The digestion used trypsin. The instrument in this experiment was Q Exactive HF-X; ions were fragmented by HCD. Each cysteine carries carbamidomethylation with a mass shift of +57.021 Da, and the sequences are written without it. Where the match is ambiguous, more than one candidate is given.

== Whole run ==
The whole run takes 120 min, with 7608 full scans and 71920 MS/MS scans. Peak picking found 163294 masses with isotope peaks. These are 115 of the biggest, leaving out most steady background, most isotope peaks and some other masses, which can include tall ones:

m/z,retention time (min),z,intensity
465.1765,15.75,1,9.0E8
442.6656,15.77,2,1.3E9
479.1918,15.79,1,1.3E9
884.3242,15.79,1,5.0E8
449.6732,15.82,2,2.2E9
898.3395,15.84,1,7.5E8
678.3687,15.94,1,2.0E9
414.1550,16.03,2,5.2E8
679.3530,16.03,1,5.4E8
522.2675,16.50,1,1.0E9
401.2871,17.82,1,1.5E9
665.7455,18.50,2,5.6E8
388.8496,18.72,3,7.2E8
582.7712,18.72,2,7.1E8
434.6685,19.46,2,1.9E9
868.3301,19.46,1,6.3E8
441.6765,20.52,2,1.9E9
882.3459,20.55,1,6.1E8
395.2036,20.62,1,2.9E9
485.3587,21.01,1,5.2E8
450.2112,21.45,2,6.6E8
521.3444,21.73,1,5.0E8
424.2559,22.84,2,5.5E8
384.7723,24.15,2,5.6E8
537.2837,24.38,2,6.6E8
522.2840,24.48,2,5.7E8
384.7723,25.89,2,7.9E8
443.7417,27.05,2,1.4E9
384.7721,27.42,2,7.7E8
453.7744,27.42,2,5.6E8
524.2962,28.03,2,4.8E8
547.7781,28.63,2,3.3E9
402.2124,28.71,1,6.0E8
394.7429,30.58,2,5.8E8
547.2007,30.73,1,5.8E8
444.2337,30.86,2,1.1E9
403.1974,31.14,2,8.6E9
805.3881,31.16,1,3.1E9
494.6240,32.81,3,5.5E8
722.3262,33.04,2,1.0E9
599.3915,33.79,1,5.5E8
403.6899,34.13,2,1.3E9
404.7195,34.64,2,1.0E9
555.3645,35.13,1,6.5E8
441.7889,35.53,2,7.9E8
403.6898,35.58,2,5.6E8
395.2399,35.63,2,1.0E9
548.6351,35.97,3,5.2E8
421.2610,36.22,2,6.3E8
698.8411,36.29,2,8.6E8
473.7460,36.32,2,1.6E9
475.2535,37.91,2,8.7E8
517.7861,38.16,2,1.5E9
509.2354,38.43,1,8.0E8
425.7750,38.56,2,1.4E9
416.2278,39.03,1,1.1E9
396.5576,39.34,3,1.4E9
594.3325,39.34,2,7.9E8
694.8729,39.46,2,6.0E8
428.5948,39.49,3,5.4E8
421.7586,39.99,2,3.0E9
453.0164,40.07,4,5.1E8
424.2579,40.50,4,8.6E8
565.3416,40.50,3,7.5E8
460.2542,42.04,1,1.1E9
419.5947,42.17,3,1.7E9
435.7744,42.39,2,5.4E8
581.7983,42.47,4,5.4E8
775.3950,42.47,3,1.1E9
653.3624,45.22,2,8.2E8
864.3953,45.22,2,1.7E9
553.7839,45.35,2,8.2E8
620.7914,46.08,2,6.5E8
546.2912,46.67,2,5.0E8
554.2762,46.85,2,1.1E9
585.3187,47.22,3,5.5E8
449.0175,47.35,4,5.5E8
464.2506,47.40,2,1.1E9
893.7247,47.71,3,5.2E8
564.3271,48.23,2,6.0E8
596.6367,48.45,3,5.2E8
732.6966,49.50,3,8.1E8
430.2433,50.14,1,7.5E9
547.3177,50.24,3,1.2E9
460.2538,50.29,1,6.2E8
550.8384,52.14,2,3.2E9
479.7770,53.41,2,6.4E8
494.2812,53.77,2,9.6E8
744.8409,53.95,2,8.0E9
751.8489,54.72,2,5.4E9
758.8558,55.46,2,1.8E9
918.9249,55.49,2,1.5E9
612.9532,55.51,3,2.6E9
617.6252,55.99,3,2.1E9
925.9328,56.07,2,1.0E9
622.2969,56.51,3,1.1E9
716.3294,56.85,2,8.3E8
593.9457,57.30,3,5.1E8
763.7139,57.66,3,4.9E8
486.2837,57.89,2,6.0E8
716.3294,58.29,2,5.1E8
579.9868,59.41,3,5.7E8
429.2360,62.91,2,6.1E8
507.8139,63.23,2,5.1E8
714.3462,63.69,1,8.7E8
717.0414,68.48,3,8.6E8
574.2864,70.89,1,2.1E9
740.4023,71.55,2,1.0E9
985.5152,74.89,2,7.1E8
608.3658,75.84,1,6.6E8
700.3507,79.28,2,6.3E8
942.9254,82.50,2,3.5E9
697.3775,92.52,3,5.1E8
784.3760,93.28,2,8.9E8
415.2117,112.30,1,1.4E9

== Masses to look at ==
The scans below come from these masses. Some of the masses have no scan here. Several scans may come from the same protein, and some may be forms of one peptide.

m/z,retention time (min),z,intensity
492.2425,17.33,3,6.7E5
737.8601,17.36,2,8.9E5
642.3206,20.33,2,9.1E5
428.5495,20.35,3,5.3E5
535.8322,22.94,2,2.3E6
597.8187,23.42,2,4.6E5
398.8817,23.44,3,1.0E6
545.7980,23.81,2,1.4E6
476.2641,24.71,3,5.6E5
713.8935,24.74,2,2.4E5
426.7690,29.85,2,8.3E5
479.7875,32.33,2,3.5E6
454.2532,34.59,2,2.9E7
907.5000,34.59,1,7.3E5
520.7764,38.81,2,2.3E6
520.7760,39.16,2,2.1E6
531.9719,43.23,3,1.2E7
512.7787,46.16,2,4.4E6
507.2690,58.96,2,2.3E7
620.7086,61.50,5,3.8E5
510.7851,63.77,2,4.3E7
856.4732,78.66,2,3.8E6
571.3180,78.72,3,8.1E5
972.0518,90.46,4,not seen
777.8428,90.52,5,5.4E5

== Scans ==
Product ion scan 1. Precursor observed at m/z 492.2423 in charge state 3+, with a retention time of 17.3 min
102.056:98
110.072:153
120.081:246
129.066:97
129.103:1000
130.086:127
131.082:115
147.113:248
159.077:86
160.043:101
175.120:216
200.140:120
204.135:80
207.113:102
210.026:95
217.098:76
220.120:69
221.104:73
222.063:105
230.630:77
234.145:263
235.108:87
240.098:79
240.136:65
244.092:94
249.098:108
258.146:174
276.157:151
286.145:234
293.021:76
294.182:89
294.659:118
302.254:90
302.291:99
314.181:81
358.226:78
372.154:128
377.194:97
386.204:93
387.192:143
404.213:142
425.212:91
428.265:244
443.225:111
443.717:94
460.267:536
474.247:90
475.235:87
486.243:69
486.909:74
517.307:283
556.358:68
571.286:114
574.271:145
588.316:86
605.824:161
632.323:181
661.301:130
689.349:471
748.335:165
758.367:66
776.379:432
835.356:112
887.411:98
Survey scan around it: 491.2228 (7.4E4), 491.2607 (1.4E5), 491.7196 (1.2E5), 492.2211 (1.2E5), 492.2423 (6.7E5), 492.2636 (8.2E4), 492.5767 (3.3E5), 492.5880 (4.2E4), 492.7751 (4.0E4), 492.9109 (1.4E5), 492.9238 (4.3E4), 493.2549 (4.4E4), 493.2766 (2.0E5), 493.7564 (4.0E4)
Fragment matches: Imm-E at 102.056, y1-H2O at 129.103, y1-NH3 at 130.086, y1 at 147.113, b2 at 200.140, y2-H2O at 258.146, y2 at 276.157, b5^2 at 286.145, b3 at 314.181, internal NEQ at 372.154, y3-H2O at 386.204, y3-NH3 at 387.192, y3 at 404.213, b4-H2O at 425.212, b4 at 443.225, y8-H2O^2 at 443.717, precursor-H2O^3 at 486.243, y4 at 517.307, b5 at 571.286, y5 at 632.323, y6 at 689.349, y7-H2O at 758.367, y7 at 776.379, y8-NH3 at 887.411
Peptide: AKNEQQSGDLQEK
Confidence: 99%

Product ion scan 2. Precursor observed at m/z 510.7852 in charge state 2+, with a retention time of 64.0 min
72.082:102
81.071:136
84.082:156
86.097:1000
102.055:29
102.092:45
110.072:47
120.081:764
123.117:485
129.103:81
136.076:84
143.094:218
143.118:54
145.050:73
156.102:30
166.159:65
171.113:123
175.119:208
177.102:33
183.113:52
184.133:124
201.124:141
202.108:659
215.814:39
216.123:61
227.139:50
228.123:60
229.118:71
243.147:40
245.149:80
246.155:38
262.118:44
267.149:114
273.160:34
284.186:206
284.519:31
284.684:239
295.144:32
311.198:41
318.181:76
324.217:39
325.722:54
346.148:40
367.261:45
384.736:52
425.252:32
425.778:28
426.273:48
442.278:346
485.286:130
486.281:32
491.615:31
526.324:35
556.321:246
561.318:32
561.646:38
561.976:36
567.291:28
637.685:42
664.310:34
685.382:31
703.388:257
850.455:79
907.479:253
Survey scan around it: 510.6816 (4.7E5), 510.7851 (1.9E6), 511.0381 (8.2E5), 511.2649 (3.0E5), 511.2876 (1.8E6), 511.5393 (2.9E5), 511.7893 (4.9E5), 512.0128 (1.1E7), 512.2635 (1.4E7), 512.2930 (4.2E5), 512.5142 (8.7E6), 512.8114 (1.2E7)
Fragment matches: Imm-V at 72.082, Imm-L/I at 86.097, Imm-F at 120.081, a2 at 143.118, b2 at 171.113, y1 at 175.119, y2 at 246.155, internal FN at 262.118, internal FF-CO at 267.149, internal FF at 295.144, b3 at 318.181, y4-NH3 at 425.252, y4 at 442.278, y5 at 556.321, y6 at 703.388, y7 at 850.455, y8 at 907.479
Peptide: IGFFNPVAR
Confidence: 99%

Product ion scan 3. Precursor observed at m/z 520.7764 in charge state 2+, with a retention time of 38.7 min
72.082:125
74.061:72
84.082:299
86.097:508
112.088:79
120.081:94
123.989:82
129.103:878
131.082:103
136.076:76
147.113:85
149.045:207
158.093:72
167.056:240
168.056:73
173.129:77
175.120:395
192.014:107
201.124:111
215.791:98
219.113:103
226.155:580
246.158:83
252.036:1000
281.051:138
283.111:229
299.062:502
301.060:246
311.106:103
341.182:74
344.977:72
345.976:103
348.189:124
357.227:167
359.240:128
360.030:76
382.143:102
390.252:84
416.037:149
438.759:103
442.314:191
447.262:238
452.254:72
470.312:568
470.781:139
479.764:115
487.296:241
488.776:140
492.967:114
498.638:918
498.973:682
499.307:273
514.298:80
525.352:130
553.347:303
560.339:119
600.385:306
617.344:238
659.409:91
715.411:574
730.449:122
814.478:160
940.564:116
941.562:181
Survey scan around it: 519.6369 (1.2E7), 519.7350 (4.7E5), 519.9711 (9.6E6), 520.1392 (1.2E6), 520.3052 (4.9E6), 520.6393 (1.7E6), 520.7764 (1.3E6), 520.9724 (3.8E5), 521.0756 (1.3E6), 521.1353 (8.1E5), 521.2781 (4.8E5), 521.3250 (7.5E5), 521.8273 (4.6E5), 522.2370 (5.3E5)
Fragment matches: Imm-V at 72.082, Imm-K-NH3 at 84.082, Imm-L/I at 86.097, y1-H2O at 129.103, Imm-Y at 136.076, y1 at 147.113, a2 at 283.111, b2 at 311.106, y4 at 348.189, b3 at 382.143, y5 at 447.262, precursor-CH4SO^2 at 488.776, y6 at 560.339, y7 at 659.409, y8 at 730.449
Peptide: M[+15.9949]YAVIVSGGK
Confidence: 90%

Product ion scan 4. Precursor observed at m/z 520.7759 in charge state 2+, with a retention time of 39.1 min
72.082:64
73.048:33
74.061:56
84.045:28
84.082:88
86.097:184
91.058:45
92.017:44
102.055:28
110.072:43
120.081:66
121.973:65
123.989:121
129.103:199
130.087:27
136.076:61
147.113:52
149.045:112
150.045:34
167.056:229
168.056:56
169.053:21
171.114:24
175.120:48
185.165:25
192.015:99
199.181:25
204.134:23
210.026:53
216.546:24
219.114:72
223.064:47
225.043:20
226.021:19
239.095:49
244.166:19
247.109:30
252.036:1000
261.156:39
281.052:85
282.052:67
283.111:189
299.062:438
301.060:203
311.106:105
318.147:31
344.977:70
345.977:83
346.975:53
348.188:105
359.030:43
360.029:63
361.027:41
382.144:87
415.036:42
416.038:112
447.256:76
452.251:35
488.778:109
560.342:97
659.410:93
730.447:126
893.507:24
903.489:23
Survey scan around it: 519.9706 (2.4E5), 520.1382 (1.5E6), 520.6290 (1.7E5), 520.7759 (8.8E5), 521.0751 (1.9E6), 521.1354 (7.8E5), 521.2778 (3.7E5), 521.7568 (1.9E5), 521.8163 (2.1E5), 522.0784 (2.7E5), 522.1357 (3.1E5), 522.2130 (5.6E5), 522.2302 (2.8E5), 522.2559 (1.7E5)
Same precursor as scan 3 and at about the same time. Recurring here: scan 3's b2, b3, y1, y4, y5, y6, y7 and y8.
Fragment matches: Imm-V at 72.082, Imm-K-NH3 at 84.082, Imm-L/I at 86.097, y1-H2O at 129.103, y1-NH3 at 130.087, Imm-Y at 136.076, y1 at 147.113, y2 at 204.134, b2-CH4SO at 247.109, y3 at 261.156, a2 at 283.111, b2 at 311.106, b3-CH4SO at 318.147, y4 at 348.188, b3 at 382.144, y5 at 447.256, precursor-CH4SO^2 at 488.778, y6 at 560.342, y7 at 659.410, y8 at 730.447, y9 at 893.507
Peptide: M[+15.9949]YAVIVSGGK
Confidence: 99%

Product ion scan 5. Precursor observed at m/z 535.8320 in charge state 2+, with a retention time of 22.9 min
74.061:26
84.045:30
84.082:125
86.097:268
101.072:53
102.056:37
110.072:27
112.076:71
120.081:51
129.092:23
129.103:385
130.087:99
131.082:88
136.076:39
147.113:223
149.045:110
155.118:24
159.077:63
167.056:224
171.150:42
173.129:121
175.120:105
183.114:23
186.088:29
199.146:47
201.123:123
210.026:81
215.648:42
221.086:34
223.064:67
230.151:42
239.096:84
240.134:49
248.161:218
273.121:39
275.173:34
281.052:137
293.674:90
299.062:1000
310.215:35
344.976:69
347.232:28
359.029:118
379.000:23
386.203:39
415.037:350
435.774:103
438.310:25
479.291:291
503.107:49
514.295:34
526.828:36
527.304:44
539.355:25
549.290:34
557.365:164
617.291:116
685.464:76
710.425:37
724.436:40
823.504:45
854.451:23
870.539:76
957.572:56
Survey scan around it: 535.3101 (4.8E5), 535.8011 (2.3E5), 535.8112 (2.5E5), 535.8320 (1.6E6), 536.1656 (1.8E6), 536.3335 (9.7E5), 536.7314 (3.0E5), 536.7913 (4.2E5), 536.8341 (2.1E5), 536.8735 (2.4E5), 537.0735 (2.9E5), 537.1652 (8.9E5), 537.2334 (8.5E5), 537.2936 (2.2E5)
Fragment matches: Imm-T at 74.061, Imm-Q-NH3 at 84.045, Imm-K-NH3 at 84.082, Imm-L/I at 86.097, Imm-Q at 101.072, y1-H2O at 129.103, y1-NH3 at 130.087, y1 at 147.113, a2 at 173.129, b2-H2O at 183.114, b2 at 201.123, a3 at 230.151, b3-H2O at 240.134, y2 at 248.161, internal SGQ at 273.121, internal PLV at 310.215, y3 at 347.232, b4 at 386.203, y8^2 at 435.774, internal KPLV at 438.310, y9^2 at 479.291, b5 at 514.295, precursor-H2O^2 at 526.828, y5-H2O at 539.355, y5 at 557.365, y6 at 685.464, b7 at 724.436, b8 at 823.504, y8 at 870.539, y9 at 957.572
Peptide: LSGQKPLVTK
Confidence: 99%

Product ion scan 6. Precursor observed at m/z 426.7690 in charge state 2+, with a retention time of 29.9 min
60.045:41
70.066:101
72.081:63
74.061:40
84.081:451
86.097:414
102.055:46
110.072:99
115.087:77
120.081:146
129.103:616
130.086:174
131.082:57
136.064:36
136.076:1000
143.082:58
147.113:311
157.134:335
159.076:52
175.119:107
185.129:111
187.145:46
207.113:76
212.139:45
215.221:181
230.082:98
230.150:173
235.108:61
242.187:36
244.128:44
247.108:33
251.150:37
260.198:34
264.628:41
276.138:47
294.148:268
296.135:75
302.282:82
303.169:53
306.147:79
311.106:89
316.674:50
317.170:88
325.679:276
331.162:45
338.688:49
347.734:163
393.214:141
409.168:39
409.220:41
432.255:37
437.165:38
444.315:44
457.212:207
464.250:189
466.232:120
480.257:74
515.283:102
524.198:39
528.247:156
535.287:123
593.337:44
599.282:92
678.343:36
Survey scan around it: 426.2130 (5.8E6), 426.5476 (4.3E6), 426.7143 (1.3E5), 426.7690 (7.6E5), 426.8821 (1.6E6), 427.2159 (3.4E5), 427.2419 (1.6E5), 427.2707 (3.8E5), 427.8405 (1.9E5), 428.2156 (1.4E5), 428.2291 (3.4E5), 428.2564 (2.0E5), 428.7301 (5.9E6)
Fragment matches: a1 at 60.045, Imm-K-NH3 at 84.081, Imm-L/I at 86.097, Imm-H at 110.072, y1-H2O at 129.103, y1-NH3 at 130.086, a2 at 131.082, y1 at 147.113, b2 at 159.076, y2-H2O at 242.187, y2 at 260.198, b3 at 296.135, y6^2 at 347.734, b4 at 409.220, y4 at 444.315, b5 at 480.257, b6 at 593.337
Peptide: SAHIALLK
Confidence: 98%
Another precursor seems to contribute: ALKDSYAAYM[+15.9949]K, 3+, precursor 426.21. Ions: b2 at 185.129, y2 at 294.148, y3 at 457.212, b5 at 515.283, y4 at 528.247, y5 at 599.282, b6 at 678.343

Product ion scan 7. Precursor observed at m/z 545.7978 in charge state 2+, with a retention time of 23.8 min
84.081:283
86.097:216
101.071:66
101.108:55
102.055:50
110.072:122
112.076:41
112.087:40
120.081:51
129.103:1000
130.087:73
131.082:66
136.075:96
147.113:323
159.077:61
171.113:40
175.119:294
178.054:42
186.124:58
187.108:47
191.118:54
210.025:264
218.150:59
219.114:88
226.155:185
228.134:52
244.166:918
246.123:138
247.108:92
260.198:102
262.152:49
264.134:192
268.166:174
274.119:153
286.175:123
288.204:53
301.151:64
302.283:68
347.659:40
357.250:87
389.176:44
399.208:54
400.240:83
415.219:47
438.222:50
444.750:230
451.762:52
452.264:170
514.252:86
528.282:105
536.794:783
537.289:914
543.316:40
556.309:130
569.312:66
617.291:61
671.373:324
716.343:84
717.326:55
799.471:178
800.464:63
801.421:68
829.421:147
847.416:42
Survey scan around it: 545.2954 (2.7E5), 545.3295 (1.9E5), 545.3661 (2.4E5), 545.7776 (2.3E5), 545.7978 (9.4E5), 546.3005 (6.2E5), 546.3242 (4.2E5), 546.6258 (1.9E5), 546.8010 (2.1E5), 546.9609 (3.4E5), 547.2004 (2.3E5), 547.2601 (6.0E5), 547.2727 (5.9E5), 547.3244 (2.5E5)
Fragment matches: Imm-K-NH3 at 84.081, Imm-L/I at 86.097, a1 at 101.071, Imm-K at 101.108, Imm-E at 102.055, y1-H2O at 129.103, y1-NH3 at 130.087, Imm-Y at 136.075, y1 at 147.113, internal KG at 186.124, y2-H2O at 226.155, y2 at 244.166, a2 at 264.134, b2-H2O at 274.119, y3 at 357.250, y8^2 at 400.240, b8-H2O^2 at 415.219, precursor-H2O^2 at 536.794, precursor-NH3^2 at 537.289, y5 at 543.316, y7 at 671.373, b7-H2O at 716.343, b7-NH3 at 717.326, y8 at 799.471, b8-H2O at 829.421
Peptide: QYKGAGELPK
Confidence: 99%

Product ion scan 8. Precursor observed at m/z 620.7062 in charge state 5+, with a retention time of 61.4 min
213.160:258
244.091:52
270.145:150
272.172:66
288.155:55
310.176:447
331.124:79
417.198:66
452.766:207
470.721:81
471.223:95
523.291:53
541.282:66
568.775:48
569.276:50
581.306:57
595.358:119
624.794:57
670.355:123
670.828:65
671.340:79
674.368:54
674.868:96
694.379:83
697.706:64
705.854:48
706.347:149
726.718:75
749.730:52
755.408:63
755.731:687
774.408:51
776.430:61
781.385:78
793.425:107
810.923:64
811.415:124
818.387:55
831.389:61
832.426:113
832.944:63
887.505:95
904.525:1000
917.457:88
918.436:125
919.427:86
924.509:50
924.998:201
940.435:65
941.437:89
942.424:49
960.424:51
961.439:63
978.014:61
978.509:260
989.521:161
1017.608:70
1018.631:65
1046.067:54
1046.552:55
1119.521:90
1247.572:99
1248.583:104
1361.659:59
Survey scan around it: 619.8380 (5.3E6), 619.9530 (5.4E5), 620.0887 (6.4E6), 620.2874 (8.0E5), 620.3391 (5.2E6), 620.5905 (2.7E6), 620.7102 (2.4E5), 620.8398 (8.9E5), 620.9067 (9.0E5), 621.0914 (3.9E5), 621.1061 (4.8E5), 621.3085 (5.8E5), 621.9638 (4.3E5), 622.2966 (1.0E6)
Fragment matches: y11^2 at 624.794, b7-H2O at 831.389, b16-H2O^2 at 917.457, y10 at 1119.521, y11 at 1248.583, y12 at 1361.659
Peptide: ELESVYQAQGRYSARIETDVQTVDEGR
Confidence: 30%
Also possible: anything else (70%)

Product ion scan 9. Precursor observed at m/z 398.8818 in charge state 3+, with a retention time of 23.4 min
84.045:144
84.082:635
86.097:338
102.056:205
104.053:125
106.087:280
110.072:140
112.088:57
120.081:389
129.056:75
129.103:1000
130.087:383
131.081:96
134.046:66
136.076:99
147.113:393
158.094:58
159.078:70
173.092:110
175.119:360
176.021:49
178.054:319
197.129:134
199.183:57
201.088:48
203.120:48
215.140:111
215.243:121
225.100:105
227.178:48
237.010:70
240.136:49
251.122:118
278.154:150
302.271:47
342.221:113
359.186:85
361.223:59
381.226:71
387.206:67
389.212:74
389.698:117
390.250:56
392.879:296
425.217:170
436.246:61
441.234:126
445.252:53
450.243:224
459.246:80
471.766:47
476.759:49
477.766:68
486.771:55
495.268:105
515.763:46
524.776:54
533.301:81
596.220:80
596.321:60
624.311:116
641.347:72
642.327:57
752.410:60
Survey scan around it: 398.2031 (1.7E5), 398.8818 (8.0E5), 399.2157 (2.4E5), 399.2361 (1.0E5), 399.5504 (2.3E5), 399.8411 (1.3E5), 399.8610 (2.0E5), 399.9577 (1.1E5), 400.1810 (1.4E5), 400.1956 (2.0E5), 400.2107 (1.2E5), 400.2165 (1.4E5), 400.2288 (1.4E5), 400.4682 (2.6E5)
Fragment matches: Imm-E-H2O at 84.045, Imm-K-NH3 at 84.082, Imm-L/I at 86.097, a1 at 102.056, Imm-M at 104.053, Imm-R-NH3 at 112.088, Imm-F at 120.081, y1-H2O at 129.103, y1-NH3 at 130.087, y1 at 147.113, a2 at 215.140, y2 at 278.154, b3-H2O at 381.226, y6-H2O^2 at 389.698, precursor-H2O^3 at 392.879, y3 at 425.217, b7-H2O^2 at 450.243, b7^2 at 459.246, y7^2 at 476.759, b4-H2O at 495.268, b8-H2O^2 at 515.763, b8^2 at 524.776, y8^2 at 533.301, b5-H2O at 624.311, b5 at 642.327, b6-H2O at 752.410
Peptide: ELRNEKFMK
Confidence: 99%

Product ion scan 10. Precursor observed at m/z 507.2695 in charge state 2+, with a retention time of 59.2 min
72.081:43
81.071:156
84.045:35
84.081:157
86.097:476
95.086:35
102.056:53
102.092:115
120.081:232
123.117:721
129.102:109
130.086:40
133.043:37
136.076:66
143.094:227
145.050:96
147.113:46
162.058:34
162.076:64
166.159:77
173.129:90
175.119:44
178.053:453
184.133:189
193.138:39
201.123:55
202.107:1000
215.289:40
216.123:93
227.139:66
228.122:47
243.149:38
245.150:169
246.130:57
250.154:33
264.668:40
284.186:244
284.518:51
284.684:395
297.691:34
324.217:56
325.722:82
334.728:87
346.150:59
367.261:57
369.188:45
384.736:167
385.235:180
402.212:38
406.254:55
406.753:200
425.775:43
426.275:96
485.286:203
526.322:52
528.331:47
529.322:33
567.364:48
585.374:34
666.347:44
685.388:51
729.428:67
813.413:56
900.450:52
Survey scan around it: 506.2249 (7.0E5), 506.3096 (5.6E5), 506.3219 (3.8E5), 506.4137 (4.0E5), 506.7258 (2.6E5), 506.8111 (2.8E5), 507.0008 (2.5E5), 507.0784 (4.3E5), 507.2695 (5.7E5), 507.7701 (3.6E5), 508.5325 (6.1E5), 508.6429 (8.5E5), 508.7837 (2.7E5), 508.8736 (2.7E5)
Fragment matches: Imm-E-H2O at 84.045, Imm-K-NH3 at 84.081, Imm-L/I at 86.097, Imm-E at 102.056, Imm-F at 120.081, y1-H2O at 129.102, y1-NH3 at 130.086, Imm-Y at 136.076, y1 at 147.113, a2 at 173.129, b2 at 201.123, y6 at 666.347, y7 at 813.413, y8 at 900.450
Peptide: ISFGEYGLK
Confidence: 90%

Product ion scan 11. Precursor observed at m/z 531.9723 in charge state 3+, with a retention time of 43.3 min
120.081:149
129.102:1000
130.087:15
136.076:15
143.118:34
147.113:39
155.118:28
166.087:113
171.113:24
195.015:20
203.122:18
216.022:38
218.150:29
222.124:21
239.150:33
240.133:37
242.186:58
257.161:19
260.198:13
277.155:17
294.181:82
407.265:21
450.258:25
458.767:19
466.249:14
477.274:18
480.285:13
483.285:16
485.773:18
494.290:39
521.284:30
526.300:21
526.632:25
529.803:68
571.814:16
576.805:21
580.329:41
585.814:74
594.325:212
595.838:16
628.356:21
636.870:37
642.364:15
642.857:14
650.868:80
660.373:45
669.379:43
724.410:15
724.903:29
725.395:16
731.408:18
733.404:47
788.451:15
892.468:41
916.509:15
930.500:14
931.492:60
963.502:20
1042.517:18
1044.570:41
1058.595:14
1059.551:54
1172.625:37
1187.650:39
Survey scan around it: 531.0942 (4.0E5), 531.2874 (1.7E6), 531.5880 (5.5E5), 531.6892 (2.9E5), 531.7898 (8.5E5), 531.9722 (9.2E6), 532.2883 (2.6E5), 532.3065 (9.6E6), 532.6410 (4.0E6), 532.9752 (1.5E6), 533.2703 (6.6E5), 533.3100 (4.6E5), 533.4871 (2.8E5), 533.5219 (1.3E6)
Fragment matches: Imm-F at 120.081, y1-H2O at 129.102, y1-NH3 at 130.087, y1 at 147.113, y2-NH3 at 277.155, y2 at 294.181, y3 at 407.265, b8^2 at 466.249, precursor-NH3^3 at 526.300, precursor-NH3^3 iso1 at 526.632, b10-NH3^2 at 585.814, b10^2 at 594.325, b11^2 at 650.868, b6 at 731.408, b8 at 931.492, b10 at 1187.650
Peptide: MKTKLEEANK[+14.0157]LFK
Confidence: 55%
Also possible: anything else (45%)

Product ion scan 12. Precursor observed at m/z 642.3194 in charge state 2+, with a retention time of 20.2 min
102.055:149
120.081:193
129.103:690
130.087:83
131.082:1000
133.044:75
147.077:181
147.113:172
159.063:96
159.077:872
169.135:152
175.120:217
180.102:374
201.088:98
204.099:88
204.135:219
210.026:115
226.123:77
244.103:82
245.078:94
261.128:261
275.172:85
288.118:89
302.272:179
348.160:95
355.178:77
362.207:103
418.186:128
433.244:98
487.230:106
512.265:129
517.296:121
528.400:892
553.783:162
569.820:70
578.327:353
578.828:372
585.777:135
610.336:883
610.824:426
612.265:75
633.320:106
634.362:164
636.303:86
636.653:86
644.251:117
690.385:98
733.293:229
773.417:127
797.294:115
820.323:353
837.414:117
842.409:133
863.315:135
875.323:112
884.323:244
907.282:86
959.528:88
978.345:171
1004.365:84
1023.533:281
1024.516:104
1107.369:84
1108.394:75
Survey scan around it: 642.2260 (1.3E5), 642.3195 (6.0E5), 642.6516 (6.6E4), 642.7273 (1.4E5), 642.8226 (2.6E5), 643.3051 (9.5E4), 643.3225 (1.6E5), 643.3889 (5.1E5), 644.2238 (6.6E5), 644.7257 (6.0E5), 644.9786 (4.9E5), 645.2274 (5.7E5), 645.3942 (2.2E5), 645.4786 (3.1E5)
Fragment matches: Imm-E at 102.055, y1-H2O at 129.103, y1-NH3 at 130.087, y1 at 147.113, y2 at 204.135, b2 at 261.128, y3 at 275.172, b3 at 348.160, y4 at 362.207, y5 at 433.244, y10^2 at 512.265, y11-CH4SO^2 at 553.783, y11^2 at 585.777, precursor-H2O^2 at 633.320, y7 at 690.385, y8-CH4SO at 773.417, y8 at 837.414, y10 at 1023.533
Peptide: LM[+15.9949]SVM[+15.9949]KEASAGK
Confidence: 99%

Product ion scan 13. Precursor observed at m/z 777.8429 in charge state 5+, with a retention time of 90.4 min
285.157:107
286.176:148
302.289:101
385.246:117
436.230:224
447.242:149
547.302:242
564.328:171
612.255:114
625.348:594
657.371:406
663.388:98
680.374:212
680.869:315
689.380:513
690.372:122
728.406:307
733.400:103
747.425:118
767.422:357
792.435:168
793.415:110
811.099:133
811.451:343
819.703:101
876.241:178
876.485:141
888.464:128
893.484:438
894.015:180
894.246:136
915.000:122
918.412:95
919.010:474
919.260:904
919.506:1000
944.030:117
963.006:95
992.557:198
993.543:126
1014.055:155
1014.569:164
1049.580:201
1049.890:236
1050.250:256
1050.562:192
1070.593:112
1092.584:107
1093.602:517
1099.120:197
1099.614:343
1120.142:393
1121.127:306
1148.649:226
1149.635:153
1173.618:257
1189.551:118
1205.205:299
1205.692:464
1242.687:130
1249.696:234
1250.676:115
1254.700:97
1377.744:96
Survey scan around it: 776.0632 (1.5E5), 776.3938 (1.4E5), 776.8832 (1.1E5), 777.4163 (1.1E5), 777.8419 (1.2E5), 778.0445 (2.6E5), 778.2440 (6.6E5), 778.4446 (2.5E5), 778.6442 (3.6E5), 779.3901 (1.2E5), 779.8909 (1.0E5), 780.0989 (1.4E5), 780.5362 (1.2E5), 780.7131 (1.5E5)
Fragment matches: internal GVQ at 285.157, internal TAI at 286.176, b4 at 385.246, y4 at 436.230, y8^2 at 447.242, y10^2 at 547.302, y5 at 564.328, y12^2 at 625.348, y6 at 663.388, y13-H2O^2 at 680.374, y13-NH3^2 at 680.869, y13^2 at 689.380, y15^2 at 767.422, y7 at 792.435, y23^3 at 811.099, y8 at 893.484, y9 at 992.557, y29^3 at 1049.580, y10 at 1093.602, b20^2 at 1120.142, b22^2 at 1205.205, y12 at 1249.696, y13 at 1377.744
Peptide: LVTAIIKPFKLDDVREALSEIGVQGVTVTEVKGFGR
Confidence: 90%

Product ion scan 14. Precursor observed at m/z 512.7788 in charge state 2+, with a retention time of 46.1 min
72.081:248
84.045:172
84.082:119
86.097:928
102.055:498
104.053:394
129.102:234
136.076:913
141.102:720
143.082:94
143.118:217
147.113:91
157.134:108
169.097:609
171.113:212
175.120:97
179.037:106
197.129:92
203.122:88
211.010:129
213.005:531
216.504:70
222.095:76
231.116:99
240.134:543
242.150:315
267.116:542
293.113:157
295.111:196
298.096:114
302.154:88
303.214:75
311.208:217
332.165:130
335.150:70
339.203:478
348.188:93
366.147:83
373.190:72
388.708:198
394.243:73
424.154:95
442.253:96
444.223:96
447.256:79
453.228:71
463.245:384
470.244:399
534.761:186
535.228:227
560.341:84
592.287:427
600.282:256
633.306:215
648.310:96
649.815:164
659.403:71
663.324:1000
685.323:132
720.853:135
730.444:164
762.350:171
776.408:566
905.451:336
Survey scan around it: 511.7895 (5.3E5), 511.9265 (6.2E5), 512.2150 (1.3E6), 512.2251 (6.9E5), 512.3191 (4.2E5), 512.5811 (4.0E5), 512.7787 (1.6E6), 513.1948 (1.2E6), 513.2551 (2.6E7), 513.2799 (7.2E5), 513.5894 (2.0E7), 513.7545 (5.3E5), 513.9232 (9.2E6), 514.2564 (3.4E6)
Compared with scan 4, this peptide measures about 15.99 Da lighter. The peaks in common include scan 4's y1, y4, y5, y6, y7 and y8. Moved by the same mass: that scan's b2 to 295.111, b3 to 366.147.
Fragment matches: Imm-V at 72.081, Imm-K-NH3 at 84.082, Imm-L/I at 86.097, Imm-M at 104.053, y1-H2O at 129.102, Imm-Y at 136.076, y1 at 147.113, a2 at 267.116, b2 at 295.111, y4 at 348.188, b3 at 366.147, y5 at 447.256, y6 at 560.341, y7 at 659.403, y8 at 730.444
Peptide: MYAVIVSGGK
Confidence: 99%

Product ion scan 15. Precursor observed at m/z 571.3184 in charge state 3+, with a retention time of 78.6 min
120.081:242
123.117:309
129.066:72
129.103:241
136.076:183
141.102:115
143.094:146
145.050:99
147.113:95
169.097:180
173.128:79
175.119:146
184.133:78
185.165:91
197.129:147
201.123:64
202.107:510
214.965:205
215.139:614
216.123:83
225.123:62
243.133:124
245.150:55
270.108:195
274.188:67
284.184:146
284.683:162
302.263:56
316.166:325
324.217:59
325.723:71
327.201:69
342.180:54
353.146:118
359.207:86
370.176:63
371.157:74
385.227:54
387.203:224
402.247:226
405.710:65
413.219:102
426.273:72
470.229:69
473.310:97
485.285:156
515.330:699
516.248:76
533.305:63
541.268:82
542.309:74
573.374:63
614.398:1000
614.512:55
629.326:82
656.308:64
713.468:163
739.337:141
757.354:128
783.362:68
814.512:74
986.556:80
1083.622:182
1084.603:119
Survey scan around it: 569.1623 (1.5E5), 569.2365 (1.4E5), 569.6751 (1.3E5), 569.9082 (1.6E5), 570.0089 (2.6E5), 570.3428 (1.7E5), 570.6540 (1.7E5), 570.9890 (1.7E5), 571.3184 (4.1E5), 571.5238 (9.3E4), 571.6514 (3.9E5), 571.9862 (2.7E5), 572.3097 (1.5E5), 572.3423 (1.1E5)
Fragment matches: Imm-F at 120.081, a2 at 215.139, b2-H2O at 225.123, b2 at 243.133, internal PGD at 270.108, internal PAF at 316.166, internal VVQ at 327.201, internal PGDT at 371.157, internal PAFA at 387.203, internal VVVQ at 426.273, y4 at 515.330, y10-H2O^2 at 533.305, y10^2 at 542.309, y5 at 614.398, b6 at 629.326, y6 at 713.468, y7 at 814.512, y9 at 986.556, y10 at 1083.622
Peptide: EIPAFAPGDTVVVQVR[+14.0157]
Confidence: 90%

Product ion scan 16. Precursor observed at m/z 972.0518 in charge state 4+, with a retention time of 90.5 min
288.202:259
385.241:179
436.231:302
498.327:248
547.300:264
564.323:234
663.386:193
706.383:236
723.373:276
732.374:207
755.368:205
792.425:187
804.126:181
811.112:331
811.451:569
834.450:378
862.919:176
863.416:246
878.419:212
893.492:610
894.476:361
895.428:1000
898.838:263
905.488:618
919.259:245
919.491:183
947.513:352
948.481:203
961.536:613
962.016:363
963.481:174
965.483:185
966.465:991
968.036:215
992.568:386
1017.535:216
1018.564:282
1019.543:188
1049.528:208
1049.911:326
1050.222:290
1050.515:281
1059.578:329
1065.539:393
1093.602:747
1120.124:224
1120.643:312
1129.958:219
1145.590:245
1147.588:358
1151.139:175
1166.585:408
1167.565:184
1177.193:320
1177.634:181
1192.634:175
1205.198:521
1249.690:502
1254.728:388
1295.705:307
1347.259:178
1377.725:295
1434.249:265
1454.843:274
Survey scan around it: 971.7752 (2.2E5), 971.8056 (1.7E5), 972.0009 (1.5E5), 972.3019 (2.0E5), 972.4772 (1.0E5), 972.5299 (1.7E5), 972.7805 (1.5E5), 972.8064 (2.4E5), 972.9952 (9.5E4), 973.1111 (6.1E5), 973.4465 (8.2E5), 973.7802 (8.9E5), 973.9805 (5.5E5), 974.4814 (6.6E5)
The same neutral mass as scan 13, in a different charge state and at about the same time. The peaks in common include scan 13's y7, y8, y9, y10, y10^2, y12, y13 and y23^3.
Fragment matches: b4 at 385.241, y4 at 436.231, b5 at 498.327, y10^2 at 547.300, y5 at 564.323, y6 at 663.386, y7 at 792.425, y23^3 at 811.112, y23^3 iso1 at 811.451, y8 at 893.492, y9 at 992.568, y10 at 1093.602, b20^2 at 1120.124, y31^3 at 1129.958, b22^2 at 1205.198, y12 at 1249.690, b23^2 at 1254.728, b25^2 at 1347.259, y13 at 1377.725, b13 at 1454.843
Peptide: LVTAIIKPFKLDDVREALSEIGVQGVTVTEVKGFGR
Confidence: 90%

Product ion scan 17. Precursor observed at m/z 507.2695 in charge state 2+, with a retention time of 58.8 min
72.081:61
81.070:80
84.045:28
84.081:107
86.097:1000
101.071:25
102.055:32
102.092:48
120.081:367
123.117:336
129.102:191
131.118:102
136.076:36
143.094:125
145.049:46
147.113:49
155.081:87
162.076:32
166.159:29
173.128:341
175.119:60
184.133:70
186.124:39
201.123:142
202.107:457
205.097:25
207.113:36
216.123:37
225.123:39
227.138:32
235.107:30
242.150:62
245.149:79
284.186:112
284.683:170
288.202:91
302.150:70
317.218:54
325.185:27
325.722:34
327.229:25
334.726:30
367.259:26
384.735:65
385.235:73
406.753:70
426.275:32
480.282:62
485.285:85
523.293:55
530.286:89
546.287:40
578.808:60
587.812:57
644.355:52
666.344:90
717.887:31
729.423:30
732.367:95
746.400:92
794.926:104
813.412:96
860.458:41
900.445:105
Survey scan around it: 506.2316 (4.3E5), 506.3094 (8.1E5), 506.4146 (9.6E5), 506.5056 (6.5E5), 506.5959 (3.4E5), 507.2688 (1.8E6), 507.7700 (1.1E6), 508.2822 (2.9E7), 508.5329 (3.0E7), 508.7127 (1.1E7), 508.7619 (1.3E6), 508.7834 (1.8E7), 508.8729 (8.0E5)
Same precursor as scan 10 and at about the same time. Shared peaks include that scan's b2, y1, y6, y7 and y8.
Fragment matches: Imm-E-H2O at 84.045, Imm-K-NH3 at 84.081, Imm-L/I at 86.097, Imm-E at 102.055, Imm-F at 120.081, y1-H2O at 129.102, Imm-Y at 136.076, y1 at 147.113, a2 at 173.128, b2 at 201.123, y3 at 317.218, y4 at 480.282, y6 at 666.344, y7 at 813.412, y8 at 900.445
Peptide: ISFGEYGLK
Confidence: 99%

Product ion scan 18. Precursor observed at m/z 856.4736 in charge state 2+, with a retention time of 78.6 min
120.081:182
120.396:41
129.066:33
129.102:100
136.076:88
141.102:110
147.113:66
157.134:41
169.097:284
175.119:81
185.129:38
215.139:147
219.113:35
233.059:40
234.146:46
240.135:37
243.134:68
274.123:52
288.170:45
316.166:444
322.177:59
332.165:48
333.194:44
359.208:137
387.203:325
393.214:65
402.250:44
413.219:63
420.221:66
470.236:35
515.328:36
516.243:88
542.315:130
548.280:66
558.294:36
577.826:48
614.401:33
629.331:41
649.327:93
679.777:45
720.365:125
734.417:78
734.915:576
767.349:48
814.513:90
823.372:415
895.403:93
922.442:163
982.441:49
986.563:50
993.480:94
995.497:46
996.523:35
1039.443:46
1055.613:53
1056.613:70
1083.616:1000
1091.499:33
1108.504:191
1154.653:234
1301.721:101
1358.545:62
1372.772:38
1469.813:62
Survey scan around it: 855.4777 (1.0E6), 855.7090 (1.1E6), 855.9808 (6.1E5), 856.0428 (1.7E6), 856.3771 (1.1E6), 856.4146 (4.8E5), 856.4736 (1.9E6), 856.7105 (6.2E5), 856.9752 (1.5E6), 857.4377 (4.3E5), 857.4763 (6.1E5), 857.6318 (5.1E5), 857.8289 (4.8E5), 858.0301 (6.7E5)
Same neutral mass as scan 15, at another charge and at about the same time. Recurring here: that scan's b2, b6, y4, y5, y7, y9, y10 and y10^2.
Fragment matches: Imm-F at 120.081, a2 at 215.139, b2 at 243.134, internal PAF at 316.166, b3-H2O at 322.177, internal PAFA at 387.203, b4-H2O at 393.214, y4 at 515.328, y10^2 at 542.315, b5 at 558.294, y11^2 at 577.826, y5 at 614.401, b6 at 629.331, y7 at 814.513, y9 at 986.563, y10 at 1083.616, y11 at 1154.653, y12 at 1301.721, y13 at 1372.772, y14 at 1469.813
Peptide: EIPAFAPGDTVVVQVR[+14.0157]
Confidence: 99%

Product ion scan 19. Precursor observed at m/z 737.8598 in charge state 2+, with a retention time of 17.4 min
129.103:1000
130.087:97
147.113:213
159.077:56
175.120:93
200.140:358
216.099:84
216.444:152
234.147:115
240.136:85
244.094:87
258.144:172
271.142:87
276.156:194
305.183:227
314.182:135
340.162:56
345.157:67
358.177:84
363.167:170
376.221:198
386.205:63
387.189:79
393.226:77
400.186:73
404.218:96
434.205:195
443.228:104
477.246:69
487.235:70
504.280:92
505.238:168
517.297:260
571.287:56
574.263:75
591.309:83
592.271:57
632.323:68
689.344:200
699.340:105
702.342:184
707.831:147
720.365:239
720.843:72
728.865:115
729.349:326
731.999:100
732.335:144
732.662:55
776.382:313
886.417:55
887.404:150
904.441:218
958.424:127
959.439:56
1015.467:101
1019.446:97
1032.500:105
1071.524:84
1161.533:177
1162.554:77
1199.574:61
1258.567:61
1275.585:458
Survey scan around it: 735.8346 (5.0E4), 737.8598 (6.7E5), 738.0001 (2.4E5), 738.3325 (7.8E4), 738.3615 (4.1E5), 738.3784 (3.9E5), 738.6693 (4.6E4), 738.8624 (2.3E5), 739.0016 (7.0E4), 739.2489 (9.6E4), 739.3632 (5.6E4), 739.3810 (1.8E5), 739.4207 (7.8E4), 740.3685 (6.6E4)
The same neutral mass as scan 1, in a different charge state and at about the same time. Shared peaks include scan 1's b5, y1, y2, y3, y4, y5, y6 and y7.
Fragment matches: y1-H2O at 129.103, y1-NH3 at 130.087, y1 at 147.113, b2 at 200.140, internal QS at 216.099, internal NE at 244.094, y2-H2O at 258.144, y2 at 276.156, b3 at 314.182, y3-H2O at 386.205, y3-NH3 at 387.189, y3 at 404.218, b4 at 443.228, y4 at 517.297, b5 at 571.287, y5 at 632.323, y6 at 689.344, b6 at 699.340, y12^2 at 702.342, precursor-H2O^2 at 728.865, precursor-NH3^2 at 729.349, y7 at 776.382, y8-H2O at 886.417, y8-NH3 at 887.404, y8 at 904.441, b9 at 958.424, y9-NH3 at 1015.467, y9 at 1032.500, b10 at 1071.524, y10 at 1161.533, b11 at 1199.574, y11-NH3 at 1258.567, y11 at 1275.585
Peptide: AKNEQQSGDLQEK
Confidence: 99%

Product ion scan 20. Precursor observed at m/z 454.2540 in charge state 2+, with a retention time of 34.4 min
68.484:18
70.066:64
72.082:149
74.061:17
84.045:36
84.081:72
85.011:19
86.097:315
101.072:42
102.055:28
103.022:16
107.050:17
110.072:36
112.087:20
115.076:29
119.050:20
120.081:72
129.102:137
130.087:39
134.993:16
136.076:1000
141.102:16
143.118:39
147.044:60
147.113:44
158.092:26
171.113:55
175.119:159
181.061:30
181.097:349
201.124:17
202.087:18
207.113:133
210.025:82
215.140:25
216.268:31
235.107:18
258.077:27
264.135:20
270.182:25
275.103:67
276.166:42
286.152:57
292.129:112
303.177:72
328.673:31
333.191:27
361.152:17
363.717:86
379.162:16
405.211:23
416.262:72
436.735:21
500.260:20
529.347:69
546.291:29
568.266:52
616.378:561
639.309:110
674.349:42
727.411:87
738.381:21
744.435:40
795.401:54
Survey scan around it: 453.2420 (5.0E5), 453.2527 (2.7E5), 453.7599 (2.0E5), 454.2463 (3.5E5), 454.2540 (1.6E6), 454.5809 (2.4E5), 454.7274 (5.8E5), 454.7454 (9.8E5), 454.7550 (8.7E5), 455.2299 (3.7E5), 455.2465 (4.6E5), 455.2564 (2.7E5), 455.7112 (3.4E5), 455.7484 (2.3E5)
Fragment matches: Imm-Q-NH3 at 84.045, Imm-L/I at 86.097, Imm-Q at 101.072, Imm-R-NH3 at 112.087, Imm-Y at 136.076, y1-NH3 at 158.092, y1 at 175.119, internal SL at 201.124, a2 at 264.135, b2-NH3 at 275.103, y2-NH3 at 286.152, b2 at 292.129, y2 at 303.177, b3-H2O at 361.152, y6-H2O^2 at 363.717, b3 at 379.162, y3 at 416.262, y4 at 529.347, y5 at 616.378, y6-NH3 at 727.411, y6 at 744.435
Peptide: YQSLIQR
Confidence: 99%
Another precursor seems to contribute: LGVAYETR, 2+, precursor 454.75. Ions: b2 at 171.113, b3 at 270.182, y2 at 276.166, y3 at 405.211, y5 at 639.309, y6 at 738.381, y7 at 795.401

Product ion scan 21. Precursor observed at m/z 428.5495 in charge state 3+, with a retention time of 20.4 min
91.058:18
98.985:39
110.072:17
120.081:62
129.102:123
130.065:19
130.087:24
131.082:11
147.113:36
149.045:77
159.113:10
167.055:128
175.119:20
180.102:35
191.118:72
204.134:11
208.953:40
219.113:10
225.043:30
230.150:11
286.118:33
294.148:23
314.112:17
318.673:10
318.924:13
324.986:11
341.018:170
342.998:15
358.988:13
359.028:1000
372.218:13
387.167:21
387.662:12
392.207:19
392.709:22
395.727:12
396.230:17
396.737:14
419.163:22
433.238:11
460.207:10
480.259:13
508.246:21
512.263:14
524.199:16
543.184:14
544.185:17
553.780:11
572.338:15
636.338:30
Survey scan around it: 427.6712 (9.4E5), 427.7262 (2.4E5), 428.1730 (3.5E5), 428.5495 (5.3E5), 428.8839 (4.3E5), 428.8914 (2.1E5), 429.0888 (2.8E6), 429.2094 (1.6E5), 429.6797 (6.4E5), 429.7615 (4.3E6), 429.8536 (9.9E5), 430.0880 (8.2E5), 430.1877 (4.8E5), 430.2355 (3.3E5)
Same neutral mass as scan 12, in a different charge state and at about the same time. The peaks in common include that scan's y1, y2, y5 and y10^2.
Fragment matches: y1-H2O at 129.102, y1-NH3 at 130.087, y1 at 147.113, y2 at 204.134, y5 at 433.238, y10-CH4SO^2 at 480.259, y10^2 at 512.263
Peptide: LM[+15.9949]SVM[+15.9949]KEASAGK
Confidence: 90%

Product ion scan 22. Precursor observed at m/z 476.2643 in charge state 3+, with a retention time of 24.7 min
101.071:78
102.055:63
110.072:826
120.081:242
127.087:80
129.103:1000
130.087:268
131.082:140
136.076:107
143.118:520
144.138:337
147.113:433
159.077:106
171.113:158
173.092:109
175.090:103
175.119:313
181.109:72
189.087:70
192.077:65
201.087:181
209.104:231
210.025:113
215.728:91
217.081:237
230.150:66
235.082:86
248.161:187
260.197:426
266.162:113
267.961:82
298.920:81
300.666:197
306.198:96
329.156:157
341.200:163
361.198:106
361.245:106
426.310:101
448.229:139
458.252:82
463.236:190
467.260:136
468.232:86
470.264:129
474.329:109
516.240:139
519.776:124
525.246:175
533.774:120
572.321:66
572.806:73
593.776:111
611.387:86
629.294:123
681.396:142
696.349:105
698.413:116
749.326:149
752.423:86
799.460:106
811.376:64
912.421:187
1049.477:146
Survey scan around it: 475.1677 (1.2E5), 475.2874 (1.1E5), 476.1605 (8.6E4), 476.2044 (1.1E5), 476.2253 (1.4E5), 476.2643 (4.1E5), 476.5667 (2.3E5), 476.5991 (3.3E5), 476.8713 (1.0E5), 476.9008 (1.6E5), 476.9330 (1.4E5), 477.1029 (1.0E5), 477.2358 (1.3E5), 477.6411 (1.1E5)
Fragment matches: Imm-Q at 101.071, Imm-H at 110.072, Imm-F at 120.081, y1-H2O at 129.103, y1-NH3 at 130.087, y1 at 147.113, y2-H2O at 230.150, y2 at 248.161, b2 at 266.162, y5^2 at 306.198, y6-NH3^2 at 341.200, y3 at 361.245, b8-H2O^2 at 468.232, precursor-H2O^3 at 470.264, y4 at 474.329, b9^2 at 533.774, y10-NH3^2 at 572.806, y5 at 611.387, y6-NH3 at 681.396, y6 at 698.413, y7 at 799.460
Peptide: HKQSFTSHILTK
Confidence: 99%

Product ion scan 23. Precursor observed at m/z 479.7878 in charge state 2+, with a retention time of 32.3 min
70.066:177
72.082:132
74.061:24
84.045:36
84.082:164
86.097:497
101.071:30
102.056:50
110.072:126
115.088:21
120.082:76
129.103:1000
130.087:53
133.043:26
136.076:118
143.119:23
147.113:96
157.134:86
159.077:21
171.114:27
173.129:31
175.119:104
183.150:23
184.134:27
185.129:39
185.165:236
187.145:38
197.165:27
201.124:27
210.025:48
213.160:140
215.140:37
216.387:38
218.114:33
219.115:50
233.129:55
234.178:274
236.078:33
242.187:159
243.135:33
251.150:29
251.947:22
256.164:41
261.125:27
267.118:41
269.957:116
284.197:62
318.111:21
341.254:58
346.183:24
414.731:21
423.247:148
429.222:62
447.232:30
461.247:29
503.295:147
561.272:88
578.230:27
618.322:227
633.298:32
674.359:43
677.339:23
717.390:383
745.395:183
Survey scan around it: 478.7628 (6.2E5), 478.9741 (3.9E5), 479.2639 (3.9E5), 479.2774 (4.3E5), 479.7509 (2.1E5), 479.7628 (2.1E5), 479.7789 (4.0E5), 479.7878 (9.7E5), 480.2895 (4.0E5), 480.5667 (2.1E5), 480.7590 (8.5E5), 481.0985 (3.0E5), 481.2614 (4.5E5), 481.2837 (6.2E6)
Fragment matches: Imm-V at 72.082, Imm-E-H2O at 84.045, Imm-K-NH3 at 84.082, Imm-L/I at 86.097, Imm-E at 102.056, y1 at 175.119, b2 at 242.187, b3 at 341.254, y7-NH3^2 at 414.731, y7^2 at 423.247, y4 at 503.295, y5 at 618.322, y6 at 717.390
Peptide: IKVDEAKR
Confidence: 75%
Also possible: anything else (25%)

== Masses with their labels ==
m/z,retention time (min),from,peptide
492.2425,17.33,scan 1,AKNEQQSGDLQEK
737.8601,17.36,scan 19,AKNEQQSGDLQEK
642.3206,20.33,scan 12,LM[+15.9949]SVM[+15.9949]KEASAGK
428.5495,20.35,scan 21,LM[+15.9949]SVM[+15.9949]KEASAGK
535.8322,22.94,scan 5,LSGQKPLVTK
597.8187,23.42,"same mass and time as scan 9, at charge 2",ELRNEKFMK
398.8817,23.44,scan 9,ELRNEKFMK
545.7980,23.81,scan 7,QYKGAGELPK
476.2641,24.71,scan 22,HKQSFTSHILTK
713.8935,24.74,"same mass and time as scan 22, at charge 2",HKQSFTSHILTK
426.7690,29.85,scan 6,SAHIALLK
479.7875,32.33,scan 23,IKVDEAKR (uncertain)
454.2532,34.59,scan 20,YQSLIQR
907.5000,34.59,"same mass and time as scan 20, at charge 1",YQSLIQR
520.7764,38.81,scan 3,M[+15.9949]YAVIVSGGK
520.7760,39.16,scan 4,M[+15.9949]YAVIVSGGK
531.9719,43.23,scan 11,MKTKLEEANK[+14.0157]LFK (uncertain)
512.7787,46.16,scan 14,MYAVIVSGGK
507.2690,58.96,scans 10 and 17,ISFGEYGLK
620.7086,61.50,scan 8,ELESVYQAQGRYSARIETDVQTVDEGR (only a guess)
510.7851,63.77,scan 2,IGFFNPVAR
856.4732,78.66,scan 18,EIPAFAPGDTVVVQVR[+14.0157]
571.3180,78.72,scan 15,EIPAFAPGDTVVVQVR[+14.0157]
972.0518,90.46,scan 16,LVTAIIKPFKLDDVREALSEIGVQGVTVTEVKGFGR
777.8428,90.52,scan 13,LVTAIIKPFKLDDVREALSEIGVQGVTVTEVKGFGR